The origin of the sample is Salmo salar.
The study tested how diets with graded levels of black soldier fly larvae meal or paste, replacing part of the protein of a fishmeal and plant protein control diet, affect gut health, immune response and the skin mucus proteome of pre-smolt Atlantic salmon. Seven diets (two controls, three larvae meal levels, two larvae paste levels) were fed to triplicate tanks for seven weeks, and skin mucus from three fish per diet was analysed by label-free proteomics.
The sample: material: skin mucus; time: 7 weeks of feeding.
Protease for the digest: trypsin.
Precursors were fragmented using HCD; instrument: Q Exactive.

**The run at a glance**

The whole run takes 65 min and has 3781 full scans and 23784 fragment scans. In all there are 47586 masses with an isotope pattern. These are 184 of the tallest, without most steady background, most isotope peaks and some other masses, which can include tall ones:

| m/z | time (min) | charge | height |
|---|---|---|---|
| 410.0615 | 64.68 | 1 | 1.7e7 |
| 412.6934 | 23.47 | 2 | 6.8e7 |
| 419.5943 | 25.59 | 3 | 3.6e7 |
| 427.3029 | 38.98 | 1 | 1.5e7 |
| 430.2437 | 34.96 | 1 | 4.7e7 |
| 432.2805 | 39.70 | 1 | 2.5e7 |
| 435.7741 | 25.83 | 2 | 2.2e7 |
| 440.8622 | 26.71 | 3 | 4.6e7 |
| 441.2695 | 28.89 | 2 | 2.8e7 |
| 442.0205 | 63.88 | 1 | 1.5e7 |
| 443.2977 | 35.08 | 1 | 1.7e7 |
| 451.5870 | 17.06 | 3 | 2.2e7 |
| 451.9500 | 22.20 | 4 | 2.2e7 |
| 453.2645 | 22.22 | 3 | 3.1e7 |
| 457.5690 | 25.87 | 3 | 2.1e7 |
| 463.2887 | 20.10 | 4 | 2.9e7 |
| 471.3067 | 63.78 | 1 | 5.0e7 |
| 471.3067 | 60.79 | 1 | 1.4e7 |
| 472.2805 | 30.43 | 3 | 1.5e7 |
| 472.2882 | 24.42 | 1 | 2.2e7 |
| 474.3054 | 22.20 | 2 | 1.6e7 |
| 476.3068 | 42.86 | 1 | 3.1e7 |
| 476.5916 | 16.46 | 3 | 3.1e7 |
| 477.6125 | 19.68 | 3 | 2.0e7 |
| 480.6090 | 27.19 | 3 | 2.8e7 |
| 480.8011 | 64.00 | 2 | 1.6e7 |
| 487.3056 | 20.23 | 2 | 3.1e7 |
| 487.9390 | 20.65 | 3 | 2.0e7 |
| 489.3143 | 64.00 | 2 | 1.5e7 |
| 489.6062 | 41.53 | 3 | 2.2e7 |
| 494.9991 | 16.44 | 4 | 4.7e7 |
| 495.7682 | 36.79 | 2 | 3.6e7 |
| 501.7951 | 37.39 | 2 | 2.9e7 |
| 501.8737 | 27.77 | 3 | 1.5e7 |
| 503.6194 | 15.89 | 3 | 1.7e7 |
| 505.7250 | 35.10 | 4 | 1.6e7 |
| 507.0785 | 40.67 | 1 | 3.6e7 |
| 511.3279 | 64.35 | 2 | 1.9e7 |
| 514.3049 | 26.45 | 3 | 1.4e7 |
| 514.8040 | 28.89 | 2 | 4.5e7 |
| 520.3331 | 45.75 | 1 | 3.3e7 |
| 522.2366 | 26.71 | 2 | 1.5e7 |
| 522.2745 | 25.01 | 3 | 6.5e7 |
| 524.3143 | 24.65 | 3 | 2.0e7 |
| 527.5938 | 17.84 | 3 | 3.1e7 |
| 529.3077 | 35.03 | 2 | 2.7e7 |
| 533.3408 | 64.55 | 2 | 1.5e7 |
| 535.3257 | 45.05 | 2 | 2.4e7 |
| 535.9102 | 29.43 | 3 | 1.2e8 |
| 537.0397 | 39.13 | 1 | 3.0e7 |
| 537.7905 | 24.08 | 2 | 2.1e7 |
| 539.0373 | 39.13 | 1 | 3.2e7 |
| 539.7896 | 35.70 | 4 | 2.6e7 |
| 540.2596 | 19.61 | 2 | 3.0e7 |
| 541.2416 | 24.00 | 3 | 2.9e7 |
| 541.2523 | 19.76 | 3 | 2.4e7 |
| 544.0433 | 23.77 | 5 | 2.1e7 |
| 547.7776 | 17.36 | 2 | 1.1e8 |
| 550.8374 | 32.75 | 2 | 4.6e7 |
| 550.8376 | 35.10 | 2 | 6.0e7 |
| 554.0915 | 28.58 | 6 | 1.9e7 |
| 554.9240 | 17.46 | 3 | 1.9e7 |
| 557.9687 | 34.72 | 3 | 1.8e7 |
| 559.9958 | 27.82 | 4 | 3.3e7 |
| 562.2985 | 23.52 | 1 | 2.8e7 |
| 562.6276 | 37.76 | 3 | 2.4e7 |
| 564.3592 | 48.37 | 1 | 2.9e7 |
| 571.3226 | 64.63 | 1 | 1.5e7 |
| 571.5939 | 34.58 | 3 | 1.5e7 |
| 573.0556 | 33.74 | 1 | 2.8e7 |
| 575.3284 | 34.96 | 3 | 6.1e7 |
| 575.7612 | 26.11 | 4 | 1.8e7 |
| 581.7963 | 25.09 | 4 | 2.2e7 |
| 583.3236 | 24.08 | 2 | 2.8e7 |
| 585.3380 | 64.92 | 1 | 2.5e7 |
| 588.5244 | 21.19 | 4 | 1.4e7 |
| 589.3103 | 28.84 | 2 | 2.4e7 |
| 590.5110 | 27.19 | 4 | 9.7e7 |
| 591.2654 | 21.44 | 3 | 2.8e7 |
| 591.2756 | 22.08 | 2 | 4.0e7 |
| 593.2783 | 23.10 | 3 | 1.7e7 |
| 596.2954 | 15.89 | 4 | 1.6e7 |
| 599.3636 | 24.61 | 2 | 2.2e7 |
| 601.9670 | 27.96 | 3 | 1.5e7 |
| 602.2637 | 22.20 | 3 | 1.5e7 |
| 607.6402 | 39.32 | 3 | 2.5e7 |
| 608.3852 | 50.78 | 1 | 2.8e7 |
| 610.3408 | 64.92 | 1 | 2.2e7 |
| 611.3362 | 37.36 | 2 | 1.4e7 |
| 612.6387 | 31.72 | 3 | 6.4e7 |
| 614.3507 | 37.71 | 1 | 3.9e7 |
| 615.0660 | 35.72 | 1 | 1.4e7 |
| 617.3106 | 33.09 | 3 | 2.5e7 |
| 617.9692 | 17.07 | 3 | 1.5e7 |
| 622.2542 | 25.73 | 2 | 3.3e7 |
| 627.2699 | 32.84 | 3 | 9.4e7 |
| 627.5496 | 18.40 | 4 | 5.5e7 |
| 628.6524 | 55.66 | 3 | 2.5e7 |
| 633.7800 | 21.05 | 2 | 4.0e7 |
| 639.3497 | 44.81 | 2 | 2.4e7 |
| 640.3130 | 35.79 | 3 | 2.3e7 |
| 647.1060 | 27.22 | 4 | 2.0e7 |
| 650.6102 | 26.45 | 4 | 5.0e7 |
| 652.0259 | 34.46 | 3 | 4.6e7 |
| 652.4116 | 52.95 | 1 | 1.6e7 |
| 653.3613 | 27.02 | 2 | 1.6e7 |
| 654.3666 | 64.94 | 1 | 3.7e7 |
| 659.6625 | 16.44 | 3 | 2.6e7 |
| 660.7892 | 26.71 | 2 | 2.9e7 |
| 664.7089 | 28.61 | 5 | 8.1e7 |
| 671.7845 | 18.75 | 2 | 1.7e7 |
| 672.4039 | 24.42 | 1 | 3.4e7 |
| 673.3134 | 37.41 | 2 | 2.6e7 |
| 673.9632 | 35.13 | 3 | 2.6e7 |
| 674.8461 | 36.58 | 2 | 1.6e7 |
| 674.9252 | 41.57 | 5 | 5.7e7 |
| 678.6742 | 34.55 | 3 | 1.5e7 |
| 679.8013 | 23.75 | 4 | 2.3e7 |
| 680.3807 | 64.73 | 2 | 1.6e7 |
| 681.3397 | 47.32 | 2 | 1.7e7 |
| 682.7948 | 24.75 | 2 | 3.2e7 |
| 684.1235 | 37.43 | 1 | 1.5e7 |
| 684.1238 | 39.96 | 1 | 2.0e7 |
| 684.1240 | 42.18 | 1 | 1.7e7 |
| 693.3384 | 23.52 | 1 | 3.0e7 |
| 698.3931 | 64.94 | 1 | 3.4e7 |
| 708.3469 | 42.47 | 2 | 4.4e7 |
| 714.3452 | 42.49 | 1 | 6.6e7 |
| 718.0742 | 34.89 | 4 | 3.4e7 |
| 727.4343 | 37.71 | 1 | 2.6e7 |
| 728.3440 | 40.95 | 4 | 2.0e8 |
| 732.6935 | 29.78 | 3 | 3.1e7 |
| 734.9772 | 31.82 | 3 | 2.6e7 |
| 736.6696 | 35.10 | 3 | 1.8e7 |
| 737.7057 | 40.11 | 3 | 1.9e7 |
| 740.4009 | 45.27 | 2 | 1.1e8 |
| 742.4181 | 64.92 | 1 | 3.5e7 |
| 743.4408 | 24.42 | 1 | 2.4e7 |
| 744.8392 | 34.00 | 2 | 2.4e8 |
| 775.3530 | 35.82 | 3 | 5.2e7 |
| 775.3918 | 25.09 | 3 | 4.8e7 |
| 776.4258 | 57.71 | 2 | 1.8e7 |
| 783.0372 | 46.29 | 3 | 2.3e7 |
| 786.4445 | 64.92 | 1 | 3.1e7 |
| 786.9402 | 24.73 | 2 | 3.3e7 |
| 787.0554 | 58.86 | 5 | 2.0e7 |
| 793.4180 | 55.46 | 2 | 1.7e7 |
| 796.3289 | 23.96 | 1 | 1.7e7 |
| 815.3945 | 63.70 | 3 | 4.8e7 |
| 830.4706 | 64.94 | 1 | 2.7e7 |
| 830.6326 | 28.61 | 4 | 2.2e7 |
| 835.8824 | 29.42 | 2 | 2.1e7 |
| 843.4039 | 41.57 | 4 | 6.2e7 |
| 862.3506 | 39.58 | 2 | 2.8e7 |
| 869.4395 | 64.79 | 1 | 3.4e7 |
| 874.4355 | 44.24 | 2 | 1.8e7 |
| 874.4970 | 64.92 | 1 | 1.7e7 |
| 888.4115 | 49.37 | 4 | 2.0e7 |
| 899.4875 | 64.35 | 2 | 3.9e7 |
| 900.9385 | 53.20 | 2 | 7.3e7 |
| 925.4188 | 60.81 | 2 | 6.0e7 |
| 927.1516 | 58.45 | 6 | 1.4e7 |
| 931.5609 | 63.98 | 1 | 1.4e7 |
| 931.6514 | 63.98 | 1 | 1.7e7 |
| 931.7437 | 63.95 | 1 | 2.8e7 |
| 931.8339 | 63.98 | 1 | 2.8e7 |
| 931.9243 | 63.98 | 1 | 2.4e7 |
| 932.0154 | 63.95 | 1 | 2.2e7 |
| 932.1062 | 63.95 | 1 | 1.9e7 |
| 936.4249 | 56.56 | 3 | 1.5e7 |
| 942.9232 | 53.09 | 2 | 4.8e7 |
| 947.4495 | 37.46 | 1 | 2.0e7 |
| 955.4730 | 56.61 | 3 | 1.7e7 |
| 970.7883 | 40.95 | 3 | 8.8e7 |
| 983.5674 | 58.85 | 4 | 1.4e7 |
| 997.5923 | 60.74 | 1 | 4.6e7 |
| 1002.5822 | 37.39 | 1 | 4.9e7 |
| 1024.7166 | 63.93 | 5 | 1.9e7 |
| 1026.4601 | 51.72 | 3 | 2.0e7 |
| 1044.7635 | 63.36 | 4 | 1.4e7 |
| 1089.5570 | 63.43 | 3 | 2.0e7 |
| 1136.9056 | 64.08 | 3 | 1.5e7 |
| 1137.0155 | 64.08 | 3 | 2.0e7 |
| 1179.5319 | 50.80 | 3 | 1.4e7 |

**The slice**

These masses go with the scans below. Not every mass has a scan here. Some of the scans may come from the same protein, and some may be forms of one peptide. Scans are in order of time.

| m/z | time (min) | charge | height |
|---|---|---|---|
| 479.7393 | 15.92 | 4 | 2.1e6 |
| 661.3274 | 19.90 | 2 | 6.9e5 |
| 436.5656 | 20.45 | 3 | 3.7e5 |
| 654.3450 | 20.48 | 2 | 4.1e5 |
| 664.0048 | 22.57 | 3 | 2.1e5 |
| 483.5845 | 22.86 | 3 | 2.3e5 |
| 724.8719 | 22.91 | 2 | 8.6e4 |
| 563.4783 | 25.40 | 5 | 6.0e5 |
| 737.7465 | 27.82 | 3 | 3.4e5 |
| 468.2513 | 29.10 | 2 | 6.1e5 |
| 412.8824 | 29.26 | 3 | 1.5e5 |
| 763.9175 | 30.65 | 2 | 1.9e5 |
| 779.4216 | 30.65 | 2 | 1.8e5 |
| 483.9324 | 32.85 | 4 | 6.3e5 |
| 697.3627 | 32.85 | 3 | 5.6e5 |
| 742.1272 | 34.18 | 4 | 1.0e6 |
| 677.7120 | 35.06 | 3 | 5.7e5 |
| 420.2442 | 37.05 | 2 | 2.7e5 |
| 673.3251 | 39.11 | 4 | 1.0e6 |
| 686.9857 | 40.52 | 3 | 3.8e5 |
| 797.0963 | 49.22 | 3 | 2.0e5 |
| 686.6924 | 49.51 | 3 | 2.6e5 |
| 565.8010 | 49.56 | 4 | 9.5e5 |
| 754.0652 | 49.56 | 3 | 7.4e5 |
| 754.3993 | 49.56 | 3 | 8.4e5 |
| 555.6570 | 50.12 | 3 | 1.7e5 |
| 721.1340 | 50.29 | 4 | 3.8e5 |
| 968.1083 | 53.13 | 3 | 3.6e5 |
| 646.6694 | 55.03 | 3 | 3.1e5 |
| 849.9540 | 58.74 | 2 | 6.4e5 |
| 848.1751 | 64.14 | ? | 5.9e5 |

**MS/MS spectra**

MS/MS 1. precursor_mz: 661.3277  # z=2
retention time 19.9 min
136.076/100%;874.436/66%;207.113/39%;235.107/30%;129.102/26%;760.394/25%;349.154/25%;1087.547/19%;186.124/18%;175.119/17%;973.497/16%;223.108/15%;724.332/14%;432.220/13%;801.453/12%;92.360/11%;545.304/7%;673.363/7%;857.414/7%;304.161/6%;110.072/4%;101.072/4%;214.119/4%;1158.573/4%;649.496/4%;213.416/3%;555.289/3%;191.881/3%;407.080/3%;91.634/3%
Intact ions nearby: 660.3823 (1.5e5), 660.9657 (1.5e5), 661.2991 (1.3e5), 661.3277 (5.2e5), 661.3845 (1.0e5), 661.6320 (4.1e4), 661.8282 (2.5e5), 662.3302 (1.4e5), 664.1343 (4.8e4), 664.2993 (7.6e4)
Rank 1: YANVNSQLQER, probability 99%
Protein: Envoplakin isoform X1 (LOC106601393, A0ABM3EJB6)
Matched peaks: 101.072 imm(Q) | 136.076 imm(Y) | 175.119 y1 | 186.124 int(NV-CO) | 207.113 a2 | 214.119 int(NV) | 235.107 b2 | 304.161 y2 | 349.154 b3 | 432.220 y3 | 545.304 y4 | 673.363 y5 | 760.394 y6 | 857.414 y7-NH3 | 874.436 y7 | 973.497 y8 | 1087.547 y9

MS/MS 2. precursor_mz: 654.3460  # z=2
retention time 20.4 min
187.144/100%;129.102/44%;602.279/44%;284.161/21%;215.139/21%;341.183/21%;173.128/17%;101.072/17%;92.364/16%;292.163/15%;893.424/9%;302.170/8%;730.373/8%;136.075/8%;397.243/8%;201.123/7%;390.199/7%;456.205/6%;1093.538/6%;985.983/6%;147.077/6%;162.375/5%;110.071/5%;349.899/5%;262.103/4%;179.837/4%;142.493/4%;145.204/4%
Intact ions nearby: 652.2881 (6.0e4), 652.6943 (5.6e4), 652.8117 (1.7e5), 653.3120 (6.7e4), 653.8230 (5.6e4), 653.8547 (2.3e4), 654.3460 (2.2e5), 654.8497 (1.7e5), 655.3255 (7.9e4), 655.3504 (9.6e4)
Rank 1: TLSIYKPDKDQ, probability 99%
Protein: Asparagine synthetase [glutamine-hydrolyzing] (ASNS, B5X2U4)
Matched peaks: 101.072 imm(Q) | 136.075 imm(Y) | 147.077 y1 | 173.128 int(LS-CO) | 187.144 a2 | 201.123 int(LS) | 215.139 b2 | 262.103 y2 | 284.161 b3-H2O | 302.170 b3 | 341.183 int(KPD) | 390.199 y3 | 397.243 b4-H2O | 456.205 int(PDKD) | 602.279 y5 | 730.373 y6 | 1093.538 y9

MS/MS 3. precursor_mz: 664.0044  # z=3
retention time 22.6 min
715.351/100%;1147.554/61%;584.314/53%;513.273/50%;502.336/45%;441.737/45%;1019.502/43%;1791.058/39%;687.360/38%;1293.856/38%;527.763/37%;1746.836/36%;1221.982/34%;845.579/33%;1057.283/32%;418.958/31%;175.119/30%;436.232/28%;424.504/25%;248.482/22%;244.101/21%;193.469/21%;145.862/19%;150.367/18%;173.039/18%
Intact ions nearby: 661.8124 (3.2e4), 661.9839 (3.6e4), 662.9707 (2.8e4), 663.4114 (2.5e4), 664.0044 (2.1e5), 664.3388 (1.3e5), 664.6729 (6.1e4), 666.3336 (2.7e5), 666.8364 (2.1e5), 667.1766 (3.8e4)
Rank 1: RLNEAMKGAGTDEDTLIR, probability 90%
Protein: Annexin (ANX13, B5X1G1)
Matched peaks: 175.119 y1 | 441.737 b8-H2O++ | 502.336 y4 | 513.273 b4 | 584.314 b5 | 687.360 a6 | 715.351 b6 | 1019.502 y9 | 1147.554 y11

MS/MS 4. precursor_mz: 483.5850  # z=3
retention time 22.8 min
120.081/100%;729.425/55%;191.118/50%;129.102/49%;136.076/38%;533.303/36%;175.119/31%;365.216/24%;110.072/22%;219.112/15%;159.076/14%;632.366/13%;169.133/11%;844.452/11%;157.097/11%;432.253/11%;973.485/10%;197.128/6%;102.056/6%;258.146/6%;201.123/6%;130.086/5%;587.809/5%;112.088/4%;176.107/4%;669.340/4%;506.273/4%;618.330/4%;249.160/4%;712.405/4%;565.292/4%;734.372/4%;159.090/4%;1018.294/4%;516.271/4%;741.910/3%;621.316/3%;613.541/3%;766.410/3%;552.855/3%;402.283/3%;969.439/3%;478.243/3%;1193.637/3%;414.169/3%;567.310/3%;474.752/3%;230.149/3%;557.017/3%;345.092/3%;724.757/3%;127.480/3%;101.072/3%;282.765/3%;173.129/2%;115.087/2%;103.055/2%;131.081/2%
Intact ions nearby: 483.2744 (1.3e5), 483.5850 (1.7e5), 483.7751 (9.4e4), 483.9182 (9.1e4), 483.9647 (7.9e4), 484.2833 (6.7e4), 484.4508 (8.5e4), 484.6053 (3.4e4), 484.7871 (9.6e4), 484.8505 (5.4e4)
Rank 1: AFTGVEDPVTKER, probability 99%
Protein: Envoplakin isoform X1 (LOC106601393, A0ABM3EJB6)
Matched peaks: 102.056 imm(E) | 112.088 imm(R-NH3) | 120.081 imm(F) | 129.102 int(GV-CO) | 131.081 int(TG-CO) | 157.097 int(GV) | 159.076 int(TG) | 169.133 int(PV-CO) | 173.129 int(VT-CO) | 175.119 y1 | 191.118 a2 | 197.128 int(PV) | 201.123 int(VT) | 219.112 b2 | 230.149 int(TK) | 258.146 int(KE) | 365.216 y6++ | 432.253 y3 | 478.243 y8-H2O++ | 516.271 y4-NH3 | 533.303 y4 | 565.292 y10++ | 632.366 y5 | 712.405 y6-NH3 | 729.425 y6 | 844.452 y7 | 973.485 y8

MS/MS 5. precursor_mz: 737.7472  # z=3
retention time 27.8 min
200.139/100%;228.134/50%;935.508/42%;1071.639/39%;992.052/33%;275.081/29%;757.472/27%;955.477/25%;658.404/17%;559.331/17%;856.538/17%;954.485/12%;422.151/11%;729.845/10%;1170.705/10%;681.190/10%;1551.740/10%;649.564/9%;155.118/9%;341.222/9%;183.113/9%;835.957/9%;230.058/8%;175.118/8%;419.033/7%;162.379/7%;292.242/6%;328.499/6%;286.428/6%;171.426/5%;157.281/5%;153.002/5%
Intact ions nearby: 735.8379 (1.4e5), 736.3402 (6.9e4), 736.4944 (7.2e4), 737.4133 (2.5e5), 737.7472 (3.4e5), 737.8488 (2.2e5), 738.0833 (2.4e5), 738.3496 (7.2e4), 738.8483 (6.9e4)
Rank 1: NIIAQNEEKVSQVVVKQQR selected as M+1, probability 99%
Protein: Envoplakin isoform X1 (LOC106601393, A0ABM3EJB6)
Matched peaks: 175.118 y1 | 200.139 a2 | 228.134 b2 | 341.222 b3 | 559.331 y4 | 658.404 y5 | 757.472 y6 | 835.957 y14++ | 856.538 y7 | 935.508 y16++ | 992.052 y17++ | 1071.639 y9 | 1170.705 y10

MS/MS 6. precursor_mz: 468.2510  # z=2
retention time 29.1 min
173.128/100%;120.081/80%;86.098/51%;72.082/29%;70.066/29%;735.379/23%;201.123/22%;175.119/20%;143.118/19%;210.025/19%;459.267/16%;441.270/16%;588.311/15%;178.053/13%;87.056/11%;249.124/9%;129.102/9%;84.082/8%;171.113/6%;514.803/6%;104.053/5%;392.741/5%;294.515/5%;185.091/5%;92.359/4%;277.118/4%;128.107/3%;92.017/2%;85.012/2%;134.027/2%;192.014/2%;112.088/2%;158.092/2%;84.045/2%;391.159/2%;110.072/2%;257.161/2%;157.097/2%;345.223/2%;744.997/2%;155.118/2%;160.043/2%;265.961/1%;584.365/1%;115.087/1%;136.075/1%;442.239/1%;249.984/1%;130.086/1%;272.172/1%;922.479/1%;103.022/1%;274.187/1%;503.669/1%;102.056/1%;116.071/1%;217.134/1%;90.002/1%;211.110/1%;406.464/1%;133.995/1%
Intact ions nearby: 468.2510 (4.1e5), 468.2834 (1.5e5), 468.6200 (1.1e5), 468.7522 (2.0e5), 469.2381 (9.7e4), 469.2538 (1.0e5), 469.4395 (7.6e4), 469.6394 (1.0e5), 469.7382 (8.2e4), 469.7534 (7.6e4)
Rank 1: SLFENAVR, probability 99%
Protein: Asparagine synthetase [glutamine-hydrolyzing] (ASNS, B5X2U4)
Matched peaks: 72.082 imm(V) | 84.045 imm(E-H2O) | 86.098 imm(L/I) | 87.056 imm(N) | 102.056 imm(E) | 112.088 imm(R-NH3) | 120.081 imm(F) | 143.118 int(AV-CO) | 158.092 y1-NH3 | 171.113 int(AV) | 173.128 a2 | 175.119 y1 | 201.123 b2 | 249.124 int(FE-CO) | 257.161 y2-NH3 | 274.187 y2 | 277.118 int(FE) | 345.223 y3 | 391.159 int(FEN) | 442.239 y4-NH3 | 459.267 y4 | 588.311 y5 | 735.379 y6

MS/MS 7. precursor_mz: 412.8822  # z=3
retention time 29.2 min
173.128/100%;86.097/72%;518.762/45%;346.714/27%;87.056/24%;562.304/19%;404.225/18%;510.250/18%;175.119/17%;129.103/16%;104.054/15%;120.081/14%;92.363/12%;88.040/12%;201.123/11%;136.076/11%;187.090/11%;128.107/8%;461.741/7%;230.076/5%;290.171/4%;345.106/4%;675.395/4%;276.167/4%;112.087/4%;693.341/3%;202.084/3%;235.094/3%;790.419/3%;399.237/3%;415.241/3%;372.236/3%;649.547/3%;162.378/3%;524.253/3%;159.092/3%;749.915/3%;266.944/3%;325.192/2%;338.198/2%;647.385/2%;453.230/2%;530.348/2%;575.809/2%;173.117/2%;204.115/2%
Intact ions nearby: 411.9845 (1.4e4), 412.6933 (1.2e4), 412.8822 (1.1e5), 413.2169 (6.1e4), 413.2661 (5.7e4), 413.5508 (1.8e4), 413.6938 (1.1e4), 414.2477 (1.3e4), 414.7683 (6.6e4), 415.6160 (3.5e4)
Rank 1: SLNDDIFRTR, probability 99%
Protein: Envoplakin isoform X1 (LOC106601393, A0ABM3EJB6)
Matched peaks: 86.097 imm(L/I) | 87.056 imm(N) | 88.040 imm(D) | 112.087 imm(R-NH3) | 120.081 imm(F) | 173.128 a2 | 175.119 y1 | 201.123 b2 | 202.084 int(ND-CO) | 230.076 int(ND) | 276.167 y2 | 290.171 y4++ | 338.198 y5-NH3++ | 345.106 int(NDD) | 346.714 y5++ | 404.225 y6++ | 415.241 y3-NH3 | 453.230 y7-NH3++ | 461.741 y7++ | 510.250 y8-NH3++ | 518.762 y8++ | 562.304 y4-NH3 | 675.395 y5-NH3 | 790.419 y6-NH3

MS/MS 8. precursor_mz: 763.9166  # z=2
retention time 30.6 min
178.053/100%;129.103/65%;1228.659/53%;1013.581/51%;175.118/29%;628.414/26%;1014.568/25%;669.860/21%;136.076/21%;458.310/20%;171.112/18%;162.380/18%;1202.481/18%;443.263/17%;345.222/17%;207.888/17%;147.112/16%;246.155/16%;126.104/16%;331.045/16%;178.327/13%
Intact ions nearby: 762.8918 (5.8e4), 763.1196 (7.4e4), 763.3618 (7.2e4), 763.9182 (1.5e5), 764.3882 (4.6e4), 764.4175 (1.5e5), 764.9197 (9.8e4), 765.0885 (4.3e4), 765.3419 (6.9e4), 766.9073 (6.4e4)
Rank 1: VAQSQGNDVAVLVAR, probability 99%
Protein: a variant or close relative of Envoplakin isoform X1 (LOC106601393, A0ABM3EJB6)
Matched peaks: 171.112 b2 | 175.118 y1 | 246.155 y2 | 345.222 y3 | 458.310 y4 | 628.414 y6 | 669.860 y13-H2O++ | 1013.581 y10 | 1228.659 y12

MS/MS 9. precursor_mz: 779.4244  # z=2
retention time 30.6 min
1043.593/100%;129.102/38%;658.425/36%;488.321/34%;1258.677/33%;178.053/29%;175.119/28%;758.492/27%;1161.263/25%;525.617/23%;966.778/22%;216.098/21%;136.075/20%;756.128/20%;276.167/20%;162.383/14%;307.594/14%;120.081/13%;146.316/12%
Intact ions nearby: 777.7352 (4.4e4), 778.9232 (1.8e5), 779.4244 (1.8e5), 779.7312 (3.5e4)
Rank 1: VAQSQGNDVAVLVTR selected as M+1, probability 90%
Protein: Envoplakin isoform X1 (LOC106601393, A0ABM3EJB6)
Matched peaks: 175.119 y1 | 216.098 int(QS) | 276.167 y2 | 488.321 y4 | 658.425 y6 | 1043.593 y10 | 1258.677 y12

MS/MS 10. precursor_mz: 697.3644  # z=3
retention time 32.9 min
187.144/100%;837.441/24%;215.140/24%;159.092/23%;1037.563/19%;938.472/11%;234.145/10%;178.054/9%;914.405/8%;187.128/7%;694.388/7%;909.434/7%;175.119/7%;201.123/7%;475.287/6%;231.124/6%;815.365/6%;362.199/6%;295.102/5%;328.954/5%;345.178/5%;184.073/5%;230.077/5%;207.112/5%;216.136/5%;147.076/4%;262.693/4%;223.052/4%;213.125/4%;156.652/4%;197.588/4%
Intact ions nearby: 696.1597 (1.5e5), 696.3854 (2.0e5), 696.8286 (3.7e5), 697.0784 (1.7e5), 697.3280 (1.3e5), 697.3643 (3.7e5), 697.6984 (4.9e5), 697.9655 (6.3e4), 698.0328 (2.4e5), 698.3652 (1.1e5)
Rank 1: TLESEKHDLSISFQLQSK, probability 90%
Protein: Envoplakin isoform X1 (LOC106601393, A0ABM3EJB6)
Matched peaks: 187.144 a2 | 201.123 int(LS) | 215.140 b2 | 216.136 y2-H2O | 234.145 y2 | 345.178 y3-NH3 | 362.199 y3 | 475.287 y4 | 837.441 y7 | 938.472 y16++ | 1037.563 y9

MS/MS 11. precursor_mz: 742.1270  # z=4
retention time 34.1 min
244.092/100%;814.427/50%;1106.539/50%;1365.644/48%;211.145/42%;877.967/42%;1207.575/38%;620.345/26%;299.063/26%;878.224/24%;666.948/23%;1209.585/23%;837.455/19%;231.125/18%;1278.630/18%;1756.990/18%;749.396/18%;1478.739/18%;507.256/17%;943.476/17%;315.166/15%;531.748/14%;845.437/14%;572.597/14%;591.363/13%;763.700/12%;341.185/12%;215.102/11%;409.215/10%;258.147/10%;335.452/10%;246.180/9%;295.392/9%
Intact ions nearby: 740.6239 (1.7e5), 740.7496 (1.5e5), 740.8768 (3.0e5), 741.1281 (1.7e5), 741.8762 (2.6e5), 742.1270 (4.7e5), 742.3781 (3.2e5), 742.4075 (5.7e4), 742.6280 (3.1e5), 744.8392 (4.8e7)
Rank 1: GADVNAPDKHGITPLLSATYEGHLTC(cam)VK selected as M+1, probability 90%
Protein: Myotrophin (LOC106576424, A0A1S3N0W7)
Matched peaks: 211.145 int(PL) | 215.102 int(DV) | 244.092 b3 | 246.180 y2 | 315.166 y8+++ | 341.185 int(PDK) | 507.256 y4 | 531.748 b11++ | 620.345 y5 | 814.427 y7 | 943.476 y8 | 1106.539 y9 | 1207.575 y10 | 1278.630 y11 | 1365.644 y12 | 1478.739 y13

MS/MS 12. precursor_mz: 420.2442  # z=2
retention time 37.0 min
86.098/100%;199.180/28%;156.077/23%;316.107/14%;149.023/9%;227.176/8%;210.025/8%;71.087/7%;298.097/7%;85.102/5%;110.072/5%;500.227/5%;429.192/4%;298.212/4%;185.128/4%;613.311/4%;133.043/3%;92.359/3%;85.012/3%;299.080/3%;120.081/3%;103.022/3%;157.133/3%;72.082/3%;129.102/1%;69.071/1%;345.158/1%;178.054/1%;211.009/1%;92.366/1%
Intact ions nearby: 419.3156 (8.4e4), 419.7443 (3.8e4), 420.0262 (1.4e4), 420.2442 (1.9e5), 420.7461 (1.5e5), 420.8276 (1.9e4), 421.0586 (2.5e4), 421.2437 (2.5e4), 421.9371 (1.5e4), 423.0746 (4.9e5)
Rank 1: LLLAIC(cam)H, probability 99%
Protein: Annexin (ANX13, B5X1G1)
Matched peaks: 86.098 imm(L/I) | 110.072 imm(H) | 133.043 imm(C(cam)) | 156.077 y1 | 157.133 int(LA-CO) | 185.128 int(LA) | 199.180 a2 | 227.176 b2 | 298.097 y2-H2O | 298.212 int(LLA) | 316.107 y2 | 345.158 int(AIC(cam)) | 429.192 y3 | 500.227 y4 | 613.311 y5

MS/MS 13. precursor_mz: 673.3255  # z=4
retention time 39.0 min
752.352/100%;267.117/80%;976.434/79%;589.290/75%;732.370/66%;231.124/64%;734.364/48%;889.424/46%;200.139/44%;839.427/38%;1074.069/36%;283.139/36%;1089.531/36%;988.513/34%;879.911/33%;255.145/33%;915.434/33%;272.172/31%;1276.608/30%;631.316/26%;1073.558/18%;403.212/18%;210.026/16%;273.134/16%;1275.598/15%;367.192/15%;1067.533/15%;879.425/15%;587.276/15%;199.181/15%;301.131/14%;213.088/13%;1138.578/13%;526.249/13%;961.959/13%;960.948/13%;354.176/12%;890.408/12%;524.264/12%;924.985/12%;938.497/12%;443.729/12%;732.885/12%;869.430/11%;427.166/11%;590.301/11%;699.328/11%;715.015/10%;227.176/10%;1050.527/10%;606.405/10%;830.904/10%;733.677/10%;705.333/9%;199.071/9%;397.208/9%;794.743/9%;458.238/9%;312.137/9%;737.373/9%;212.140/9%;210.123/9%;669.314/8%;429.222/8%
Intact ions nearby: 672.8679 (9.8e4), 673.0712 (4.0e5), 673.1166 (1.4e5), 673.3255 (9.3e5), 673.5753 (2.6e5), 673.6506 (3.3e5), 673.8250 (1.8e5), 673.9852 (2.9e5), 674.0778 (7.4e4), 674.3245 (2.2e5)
Rank 1: QVFEKHYPGQAEWLSHYWMPR selected as M+1, probability 99%
Protein: Asparagine synthetase [glutamine-hydrolyzing] (ASNS, B5X2U4)
Matched peaks: 200.139 a2 | 210.123 b2-H2O | 255.145 y2-NH3 | 272.172 y2 | 283.139 int(PGQ) | 354.176 int(PGQA) | 403.212 y3 | 429.222 b11+++ | 524.264 int(WLSH) | 589.290 y4 | 699.328 b12-NH3++ | 752.352 y5 | 830.904 y13++ | 879.425 y14++ | 889.424 y6 | 915.434 b7-NH3 | 960.948 y15++ | 976.434 y7 | 1089.531 y8 | 1275.598 y9 | 1276.608 y9 isotope

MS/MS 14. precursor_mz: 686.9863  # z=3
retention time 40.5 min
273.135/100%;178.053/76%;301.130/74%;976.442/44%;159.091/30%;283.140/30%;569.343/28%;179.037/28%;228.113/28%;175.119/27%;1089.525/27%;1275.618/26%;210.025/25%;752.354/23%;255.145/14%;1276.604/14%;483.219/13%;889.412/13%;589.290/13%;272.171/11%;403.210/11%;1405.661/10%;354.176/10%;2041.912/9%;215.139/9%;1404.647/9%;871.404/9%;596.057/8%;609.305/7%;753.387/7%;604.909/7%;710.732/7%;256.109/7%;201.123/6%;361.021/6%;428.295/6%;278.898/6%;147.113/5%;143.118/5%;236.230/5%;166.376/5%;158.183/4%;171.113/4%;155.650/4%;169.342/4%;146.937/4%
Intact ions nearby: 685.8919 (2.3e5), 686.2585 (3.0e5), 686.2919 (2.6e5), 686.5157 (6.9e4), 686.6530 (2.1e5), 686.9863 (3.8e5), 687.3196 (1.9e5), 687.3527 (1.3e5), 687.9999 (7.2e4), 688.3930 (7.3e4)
Rank 1: HYPGQAEWLSHYWMPR selected as M+1, probability 99%
Protein: Asparagine synthetase [glutamine-hydrolyzing] (ASNS, B5X2U4)
Matched peaks: 159.091 imm(W) | 175.119 y1 | 201.123 int(LS) | 255.145 y2-NH3 | 272.171 y2 | 273.135 a2 | 283.140 int(PGQ) | 301.130 b2 | 354.176 int(PGQA) | 403.210 y3 | 483.219 int(PGQAE) | 589.290 y4 | 752.354 y5 | 889.412 y6 | 976.442 y7 | 1089.525 y8 | 1275.618 y9 | 1404.647 y10 | 1405.661 y10 isotope

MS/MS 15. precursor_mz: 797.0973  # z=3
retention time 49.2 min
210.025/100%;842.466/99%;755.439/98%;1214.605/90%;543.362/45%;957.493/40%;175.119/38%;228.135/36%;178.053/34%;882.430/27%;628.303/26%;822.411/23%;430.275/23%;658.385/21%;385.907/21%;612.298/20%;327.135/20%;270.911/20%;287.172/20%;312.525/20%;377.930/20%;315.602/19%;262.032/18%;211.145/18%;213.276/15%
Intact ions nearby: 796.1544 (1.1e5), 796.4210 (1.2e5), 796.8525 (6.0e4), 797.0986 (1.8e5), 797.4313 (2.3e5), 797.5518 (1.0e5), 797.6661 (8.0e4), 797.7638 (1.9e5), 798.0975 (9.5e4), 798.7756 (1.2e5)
Rank 1: LKYPIQTFAIGAEDSPDILAAR, probability 90%
Protein: Asparagine synthetase [glutamine-hydrolyzing] (ASNS, B5X2U4)
Matched peaks: 175.119 y1 | 211.145 int(PI) | 430.275 y4 | 543.362 y5 | 658.385 y6 | 755.439 y7 | 842.466 y8 | 957.493 y9 | 1214.605 y12

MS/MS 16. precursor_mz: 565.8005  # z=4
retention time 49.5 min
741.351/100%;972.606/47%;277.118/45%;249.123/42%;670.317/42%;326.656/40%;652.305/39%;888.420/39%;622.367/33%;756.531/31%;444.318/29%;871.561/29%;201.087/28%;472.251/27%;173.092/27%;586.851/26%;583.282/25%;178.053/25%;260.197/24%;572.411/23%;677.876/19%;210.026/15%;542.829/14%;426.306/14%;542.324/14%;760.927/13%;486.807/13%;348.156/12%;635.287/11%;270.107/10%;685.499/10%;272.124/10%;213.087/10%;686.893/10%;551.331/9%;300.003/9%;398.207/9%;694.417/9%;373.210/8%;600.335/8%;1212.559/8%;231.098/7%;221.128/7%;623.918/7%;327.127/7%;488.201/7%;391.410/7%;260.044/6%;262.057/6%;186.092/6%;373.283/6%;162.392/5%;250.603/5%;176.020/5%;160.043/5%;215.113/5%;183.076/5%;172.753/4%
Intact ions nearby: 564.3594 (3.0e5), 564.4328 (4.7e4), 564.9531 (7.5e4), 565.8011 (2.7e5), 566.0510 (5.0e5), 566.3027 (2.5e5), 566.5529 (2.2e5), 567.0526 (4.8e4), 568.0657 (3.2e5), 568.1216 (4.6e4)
Rank 1: KGPDGQSAFEAAETDAIKALLK, probability 99%
Protein: Myotrophin (LOC106576424, A0A1S3N0W7)
Matched peaks: 173.092 int(EA-CO) | 183.076 int(EA-H2O) | 201.087 int(EA) | 213.087 int(PD) | 231.098 int(ET) | 249.123 int(FE-CO) | 260.197 y2 | 270.107 int(GPD) | 272.124 int(EAA) | 277.118 int(FE) | 326.656 b7-H2O++ | 348.156 int(AFE) | 373.283 y3 | 398.207 b4 | 426.306 y4-H2O | 444.318 y4 | 486.807 y9++ | 542.324 y10-H2O++ | 542.829 y10-H2O++ isotope | 551.331 y10++ | 572.411 y5 | 583.282 b6 | 586.851 y11++ | 622.367 y12++ | 652.305 b7-H2O | 670.317 b7 | 677.876 y13-H2O++ | 685.499 y6 | 686.893 y13++ | 741.351 b8 | 756.531 y7 | 871.561 y8 | 888.420 b9 | 972.606 y9

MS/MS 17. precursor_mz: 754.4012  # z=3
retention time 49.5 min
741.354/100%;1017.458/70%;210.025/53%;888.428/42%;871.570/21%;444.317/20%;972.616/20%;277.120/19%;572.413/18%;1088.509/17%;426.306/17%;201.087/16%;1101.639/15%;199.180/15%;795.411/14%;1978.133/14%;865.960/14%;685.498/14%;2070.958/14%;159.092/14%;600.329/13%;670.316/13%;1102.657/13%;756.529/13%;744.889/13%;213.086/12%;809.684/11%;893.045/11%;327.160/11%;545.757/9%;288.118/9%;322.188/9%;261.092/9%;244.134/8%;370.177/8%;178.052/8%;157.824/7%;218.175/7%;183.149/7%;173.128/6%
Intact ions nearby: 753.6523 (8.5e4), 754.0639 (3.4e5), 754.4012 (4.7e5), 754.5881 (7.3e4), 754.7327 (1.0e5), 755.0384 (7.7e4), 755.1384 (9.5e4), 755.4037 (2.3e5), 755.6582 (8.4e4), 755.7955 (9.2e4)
Rank 1: KGPDGQSAFEAAETDAIKALLK selected as M+1, probability 99%
Protein: Myotrophin (LOC106576424, A0A1S3N0W7)
Matched peaks: 201.087 int(EA) | 213.086 int(PD) | 277.120 int(FE) | 288.118 int(TDA) | 426.306 y4-H2O | 444.317 y4 | 572.413 y5 | 670.316 b7 | 685.498 y6 | 741.354 b8 | 756.529 y7 | 871.570 y8 | 888.428 b9 | 972.616 y9 | 1017.458 b10 | 1088.509 b11 | 1101.639 y10

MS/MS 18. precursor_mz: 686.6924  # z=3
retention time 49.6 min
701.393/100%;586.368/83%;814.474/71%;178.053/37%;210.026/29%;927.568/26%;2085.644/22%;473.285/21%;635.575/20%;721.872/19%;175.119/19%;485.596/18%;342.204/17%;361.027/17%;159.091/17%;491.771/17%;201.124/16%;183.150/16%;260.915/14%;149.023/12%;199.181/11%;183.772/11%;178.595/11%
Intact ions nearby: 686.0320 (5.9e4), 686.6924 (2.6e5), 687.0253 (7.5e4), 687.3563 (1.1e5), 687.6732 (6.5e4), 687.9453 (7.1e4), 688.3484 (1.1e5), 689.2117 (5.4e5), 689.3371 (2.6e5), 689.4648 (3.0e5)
Rank 1: AC(cam)KGLGTDEQAIIDILANR, probability 90%
Protein: Annexin (ANX13, B5X1G1)
Matched peaks: 175.119 y1 | 342.204 int(IID) | 473.285 y4 | 586.368 y5 | 701.393 y6 | 814.474 y7 | 927.568 y8

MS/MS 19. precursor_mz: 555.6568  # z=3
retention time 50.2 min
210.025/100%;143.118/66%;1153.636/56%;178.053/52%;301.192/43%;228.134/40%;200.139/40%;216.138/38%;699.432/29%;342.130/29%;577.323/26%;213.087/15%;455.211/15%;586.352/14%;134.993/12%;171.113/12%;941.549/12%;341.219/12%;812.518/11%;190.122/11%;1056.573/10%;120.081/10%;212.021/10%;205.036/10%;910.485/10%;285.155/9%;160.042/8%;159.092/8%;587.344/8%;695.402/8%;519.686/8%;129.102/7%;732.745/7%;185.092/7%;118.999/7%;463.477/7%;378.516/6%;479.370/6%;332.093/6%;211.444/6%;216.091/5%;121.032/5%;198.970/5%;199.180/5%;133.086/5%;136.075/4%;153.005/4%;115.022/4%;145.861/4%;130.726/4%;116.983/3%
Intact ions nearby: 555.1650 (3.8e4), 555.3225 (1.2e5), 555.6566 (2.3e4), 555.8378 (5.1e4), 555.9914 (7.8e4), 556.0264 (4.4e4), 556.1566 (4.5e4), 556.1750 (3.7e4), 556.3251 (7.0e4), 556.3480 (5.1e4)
Rank 1: GLNLIPDEILWRPK selected as M+1, probability 99%
Protein: Asparagine synthetase [glutamine-hydrolyzing] (ASNS, B5X2U4)
Matched peaks: 129.102 y1-H2O | 143.118 a2 | 159.092 imm(W) | 171.113 b2 | 285.155 b3 | 341.219 int(LNL) | 342.130 int(PDE) | 455.211 int(IPDE) | 577.323 y9++ | 586.352 y4 | 699.432 y5 | 812.518 y6 | 941.549 y7 | 1056.573 y8 | 1153.636 y9

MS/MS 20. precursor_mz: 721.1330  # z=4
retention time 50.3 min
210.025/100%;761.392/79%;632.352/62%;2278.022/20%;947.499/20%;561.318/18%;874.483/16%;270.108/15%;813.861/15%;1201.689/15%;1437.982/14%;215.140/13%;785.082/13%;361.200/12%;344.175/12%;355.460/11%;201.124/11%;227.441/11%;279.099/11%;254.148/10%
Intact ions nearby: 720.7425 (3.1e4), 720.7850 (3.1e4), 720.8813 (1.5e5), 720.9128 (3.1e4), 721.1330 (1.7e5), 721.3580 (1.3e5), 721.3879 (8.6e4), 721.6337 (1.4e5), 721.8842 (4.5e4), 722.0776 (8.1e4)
Rank 1: SSTGSPAKLSTIQKQYTDLLEASLWR selected as M+1, probability 60%
Protein: Envoplakin isoform X1 (LOC106601393, A0ABM3EJB6), if the peptide is right
Matched peaks: 201.124 int(LS) | 215.140 int(TI) | 344.175 y2-NH3 | 361.200 y2 | 561.318 y4 | 632.352 y5 | 761.392 y6 | 874.483 y7 | 947.499 b18++

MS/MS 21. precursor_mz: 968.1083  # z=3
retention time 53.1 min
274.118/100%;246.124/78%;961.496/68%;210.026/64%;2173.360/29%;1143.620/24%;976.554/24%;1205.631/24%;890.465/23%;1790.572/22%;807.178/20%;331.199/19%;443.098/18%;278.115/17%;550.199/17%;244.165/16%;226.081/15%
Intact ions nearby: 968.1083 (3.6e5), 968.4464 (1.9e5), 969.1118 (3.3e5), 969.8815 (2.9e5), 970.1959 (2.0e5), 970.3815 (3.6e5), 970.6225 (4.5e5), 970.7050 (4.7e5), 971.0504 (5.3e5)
Rank 1: SWYNSLQDQMESEVNDFQLEKSPK, probability 60%
Protein: a variant or close relative of Asparagine synthetase [glutamine-hydrolyzing] (ASNS, B5X2U4), if the peptide is right
Matched peaks: 244.165 y2 | 246.124 a2 | 274.118 b2 | 278.115 int(YN) | 331.199 y3 | 976.554 y8 | 1205.631 y10

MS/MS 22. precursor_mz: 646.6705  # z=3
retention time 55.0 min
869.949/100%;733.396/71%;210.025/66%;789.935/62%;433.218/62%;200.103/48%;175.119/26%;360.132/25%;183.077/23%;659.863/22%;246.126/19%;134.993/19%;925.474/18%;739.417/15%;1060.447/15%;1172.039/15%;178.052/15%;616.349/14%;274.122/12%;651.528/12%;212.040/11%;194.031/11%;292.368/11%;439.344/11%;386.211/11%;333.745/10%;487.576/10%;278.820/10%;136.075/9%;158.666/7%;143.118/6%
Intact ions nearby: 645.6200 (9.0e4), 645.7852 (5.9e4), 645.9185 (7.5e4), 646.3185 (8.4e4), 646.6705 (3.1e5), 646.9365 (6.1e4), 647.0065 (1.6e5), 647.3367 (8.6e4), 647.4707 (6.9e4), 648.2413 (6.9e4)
Rank 1: AQC(cam)LFSLAETLELMRR, probability 90%
Protein: Aldehyde dehydrogenase family 16 member A1 (aldh16a1, A0A1S3R7N3)
Matched peaks: 175.119 y1 | 183.077 b2-NH3 | 200.103 b2 | 246.126 int(C(cam)L-CO) | 274.122 int(C(cam)L) | 360.132 b3 | 616.349 y10++ | 659.863 y11++ | 733.396 y12++ | 789.935 y13++ | 869.949 y14++ | 925.474 y15-NH3++

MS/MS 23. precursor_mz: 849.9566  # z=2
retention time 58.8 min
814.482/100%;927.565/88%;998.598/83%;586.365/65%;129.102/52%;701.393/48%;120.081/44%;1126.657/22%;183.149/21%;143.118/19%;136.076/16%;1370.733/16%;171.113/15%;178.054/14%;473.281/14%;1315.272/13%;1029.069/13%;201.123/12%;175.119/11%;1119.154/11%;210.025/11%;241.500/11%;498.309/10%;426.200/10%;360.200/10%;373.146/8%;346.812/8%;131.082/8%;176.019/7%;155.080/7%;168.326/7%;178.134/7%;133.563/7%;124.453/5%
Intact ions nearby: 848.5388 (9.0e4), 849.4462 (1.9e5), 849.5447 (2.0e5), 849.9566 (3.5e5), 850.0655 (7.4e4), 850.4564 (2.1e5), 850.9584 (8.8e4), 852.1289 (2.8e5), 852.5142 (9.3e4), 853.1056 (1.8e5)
Compared with scan 18, the neutral mass is about 359.16 Da lighter. Recurring here: that scan's y1, y4, y5, y6, y7 and y8.
Rank 1: GLGTDEQAIIDILANR, probability 99%
Protein: Annexin (ANX13, B5X1G1)
Matched peaks: 143.118 a2 | 171.113 b2 | 175.119 y1 | 360.200 y3 | 426.200 b5-H2O | 473.281 y4 | 586.365 y5 | 701.393 y6 | 814.482 y7 | 927.565 y8 | 998.598 y9 | 1126.657 y10 | 1370.733 y12

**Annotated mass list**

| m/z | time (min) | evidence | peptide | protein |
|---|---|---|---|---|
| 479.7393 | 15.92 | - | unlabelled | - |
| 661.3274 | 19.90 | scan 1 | YANVNSQLQER | Envoplakin isoform X1 (A0ABM3EJB6) |
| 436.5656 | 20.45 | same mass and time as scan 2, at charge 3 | TLSIYKPDKDQ | ASNS |
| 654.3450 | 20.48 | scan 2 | TLSIYKPDKDQ | ASNS |
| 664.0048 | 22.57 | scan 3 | RLNEAMKGAGTDEDTLIR | ANX13 |
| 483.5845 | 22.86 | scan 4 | AFTGVEDPVTKER | Envoplakin isoform X1 (A0ABM3EJB6) |
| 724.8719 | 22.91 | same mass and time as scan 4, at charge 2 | AFTGVEDPVTKER | Envoplakin isoform X1 (A0ABM3EJB6) |
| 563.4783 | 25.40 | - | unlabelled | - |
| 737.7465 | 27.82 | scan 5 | NIIAQNEEKVSQVVVKQQR selected as M+1 | Envoplakin isoform X1 (A0ABM3EJB6) |
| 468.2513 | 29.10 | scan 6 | SLFENAVR | ASNS |
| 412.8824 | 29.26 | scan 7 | SLNDDIFRTR | Envoplakin isoform X1 (A0ABM3EJB6) |
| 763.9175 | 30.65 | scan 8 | VAQSQGNDVAVLVAR | a variant or close relative of Envoplakin isoform X1 (A0ABM3EJB6) |
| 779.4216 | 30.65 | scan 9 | VAQSQGNDVAVLVTR selected as M+1 | Envoplakin isoform X1 (A0ABM3EJB6) |
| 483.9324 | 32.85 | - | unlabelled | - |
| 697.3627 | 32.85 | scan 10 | TLESEKHDLSISFQLQSK | Envoplakin isoform X1 (A0ABM3EJB6) |
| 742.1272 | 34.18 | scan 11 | GADVNAPDKHGITPLLSATYEGHLTC(cam)VK selected as M+1 | Myotrophin (A0A1S3N0W7) |
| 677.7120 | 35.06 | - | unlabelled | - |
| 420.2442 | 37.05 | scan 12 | LLLAIC(cam)H | ANX13 |
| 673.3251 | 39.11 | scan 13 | QVFEKHYPGQAEWLSHYWMPR selected as M+1 | ASNS |
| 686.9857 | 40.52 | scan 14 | HYPGQAEWLSHYWMPR selected as M+1 | ASNS |
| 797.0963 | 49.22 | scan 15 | LKYPIQTFAIGAEDSPDILAAR | ASNS |
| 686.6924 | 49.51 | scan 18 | AC(cam)KGLGTDEQAIIDILANR | ANX13 |
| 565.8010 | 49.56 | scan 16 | KGPDGQSAFEAAETDAIKALLK | Myotrophin (A0A1S3N0W7) |
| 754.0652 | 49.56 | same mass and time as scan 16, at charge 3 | KGPDGQSAFEAAETDAIKALLK | Myotrophin (A0A1S3N0W7) |
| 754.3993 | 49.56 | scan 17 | KGPDGQSAFEAAETDAIKALLK selected as M+1 | Myotrophin (A0A1S3N0W7) |
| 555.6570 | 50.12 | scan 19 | GLNLIPDEILWRPK selected as M+1 | ASNS |
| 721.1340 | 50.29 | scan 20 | SSTGSPAKLSTIQKQYTDLLEASLWR selected as M+1 (uncertain) | Envoplakin isoform X1 (A0ABM3EJB6), if the peptide is right |
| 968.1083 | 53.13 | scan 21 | SWYNSLQDQMESEVNDFQLEKSPK (uncertain) | a variant or close relative of ASNS, if the peptide is right |
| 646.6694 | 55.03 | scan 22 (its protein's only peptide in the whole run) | AQC(cam)LFSLAETLELMRR | aldh16a1 (rests on one peptide) |
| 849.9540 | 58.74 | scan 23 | GLGTDEQAIIDILANR | ANX13 |
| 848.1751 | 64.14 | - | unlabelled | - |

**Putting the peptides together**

- Scans 1, 4, 5, 7, 8, 9 and 10: 7 peptides of Envoplakin isoform X1 (LOC106601393, A0ABM3EJB6) or of its close relatives. Scan 20 may belong here too.
- Scans 2, 6, 13, 14, 15 and 19: 6 peptides of Asparagine synthetase [glutamine-hydrolyzing] (ASNS, B5X2U4). These scans cover residues 238-245, 280-301, 455-468, 521-541 and 552-562 of its 562 residues. Scan 21 may belong here too.
- Scans 3, 12, 18 and 23: 4 peptides of Annexin (ANX13, B5X1G1). These scans cover residues 26-44, 253-270 and 310-316 of its 316 residues.
- Scans 11, 16 and 17: 2 peptides of Myotrophin (LOC106576424, A0A1S3N0W7). These scans cover residues 57-84 and 96-117 of its 117 residues.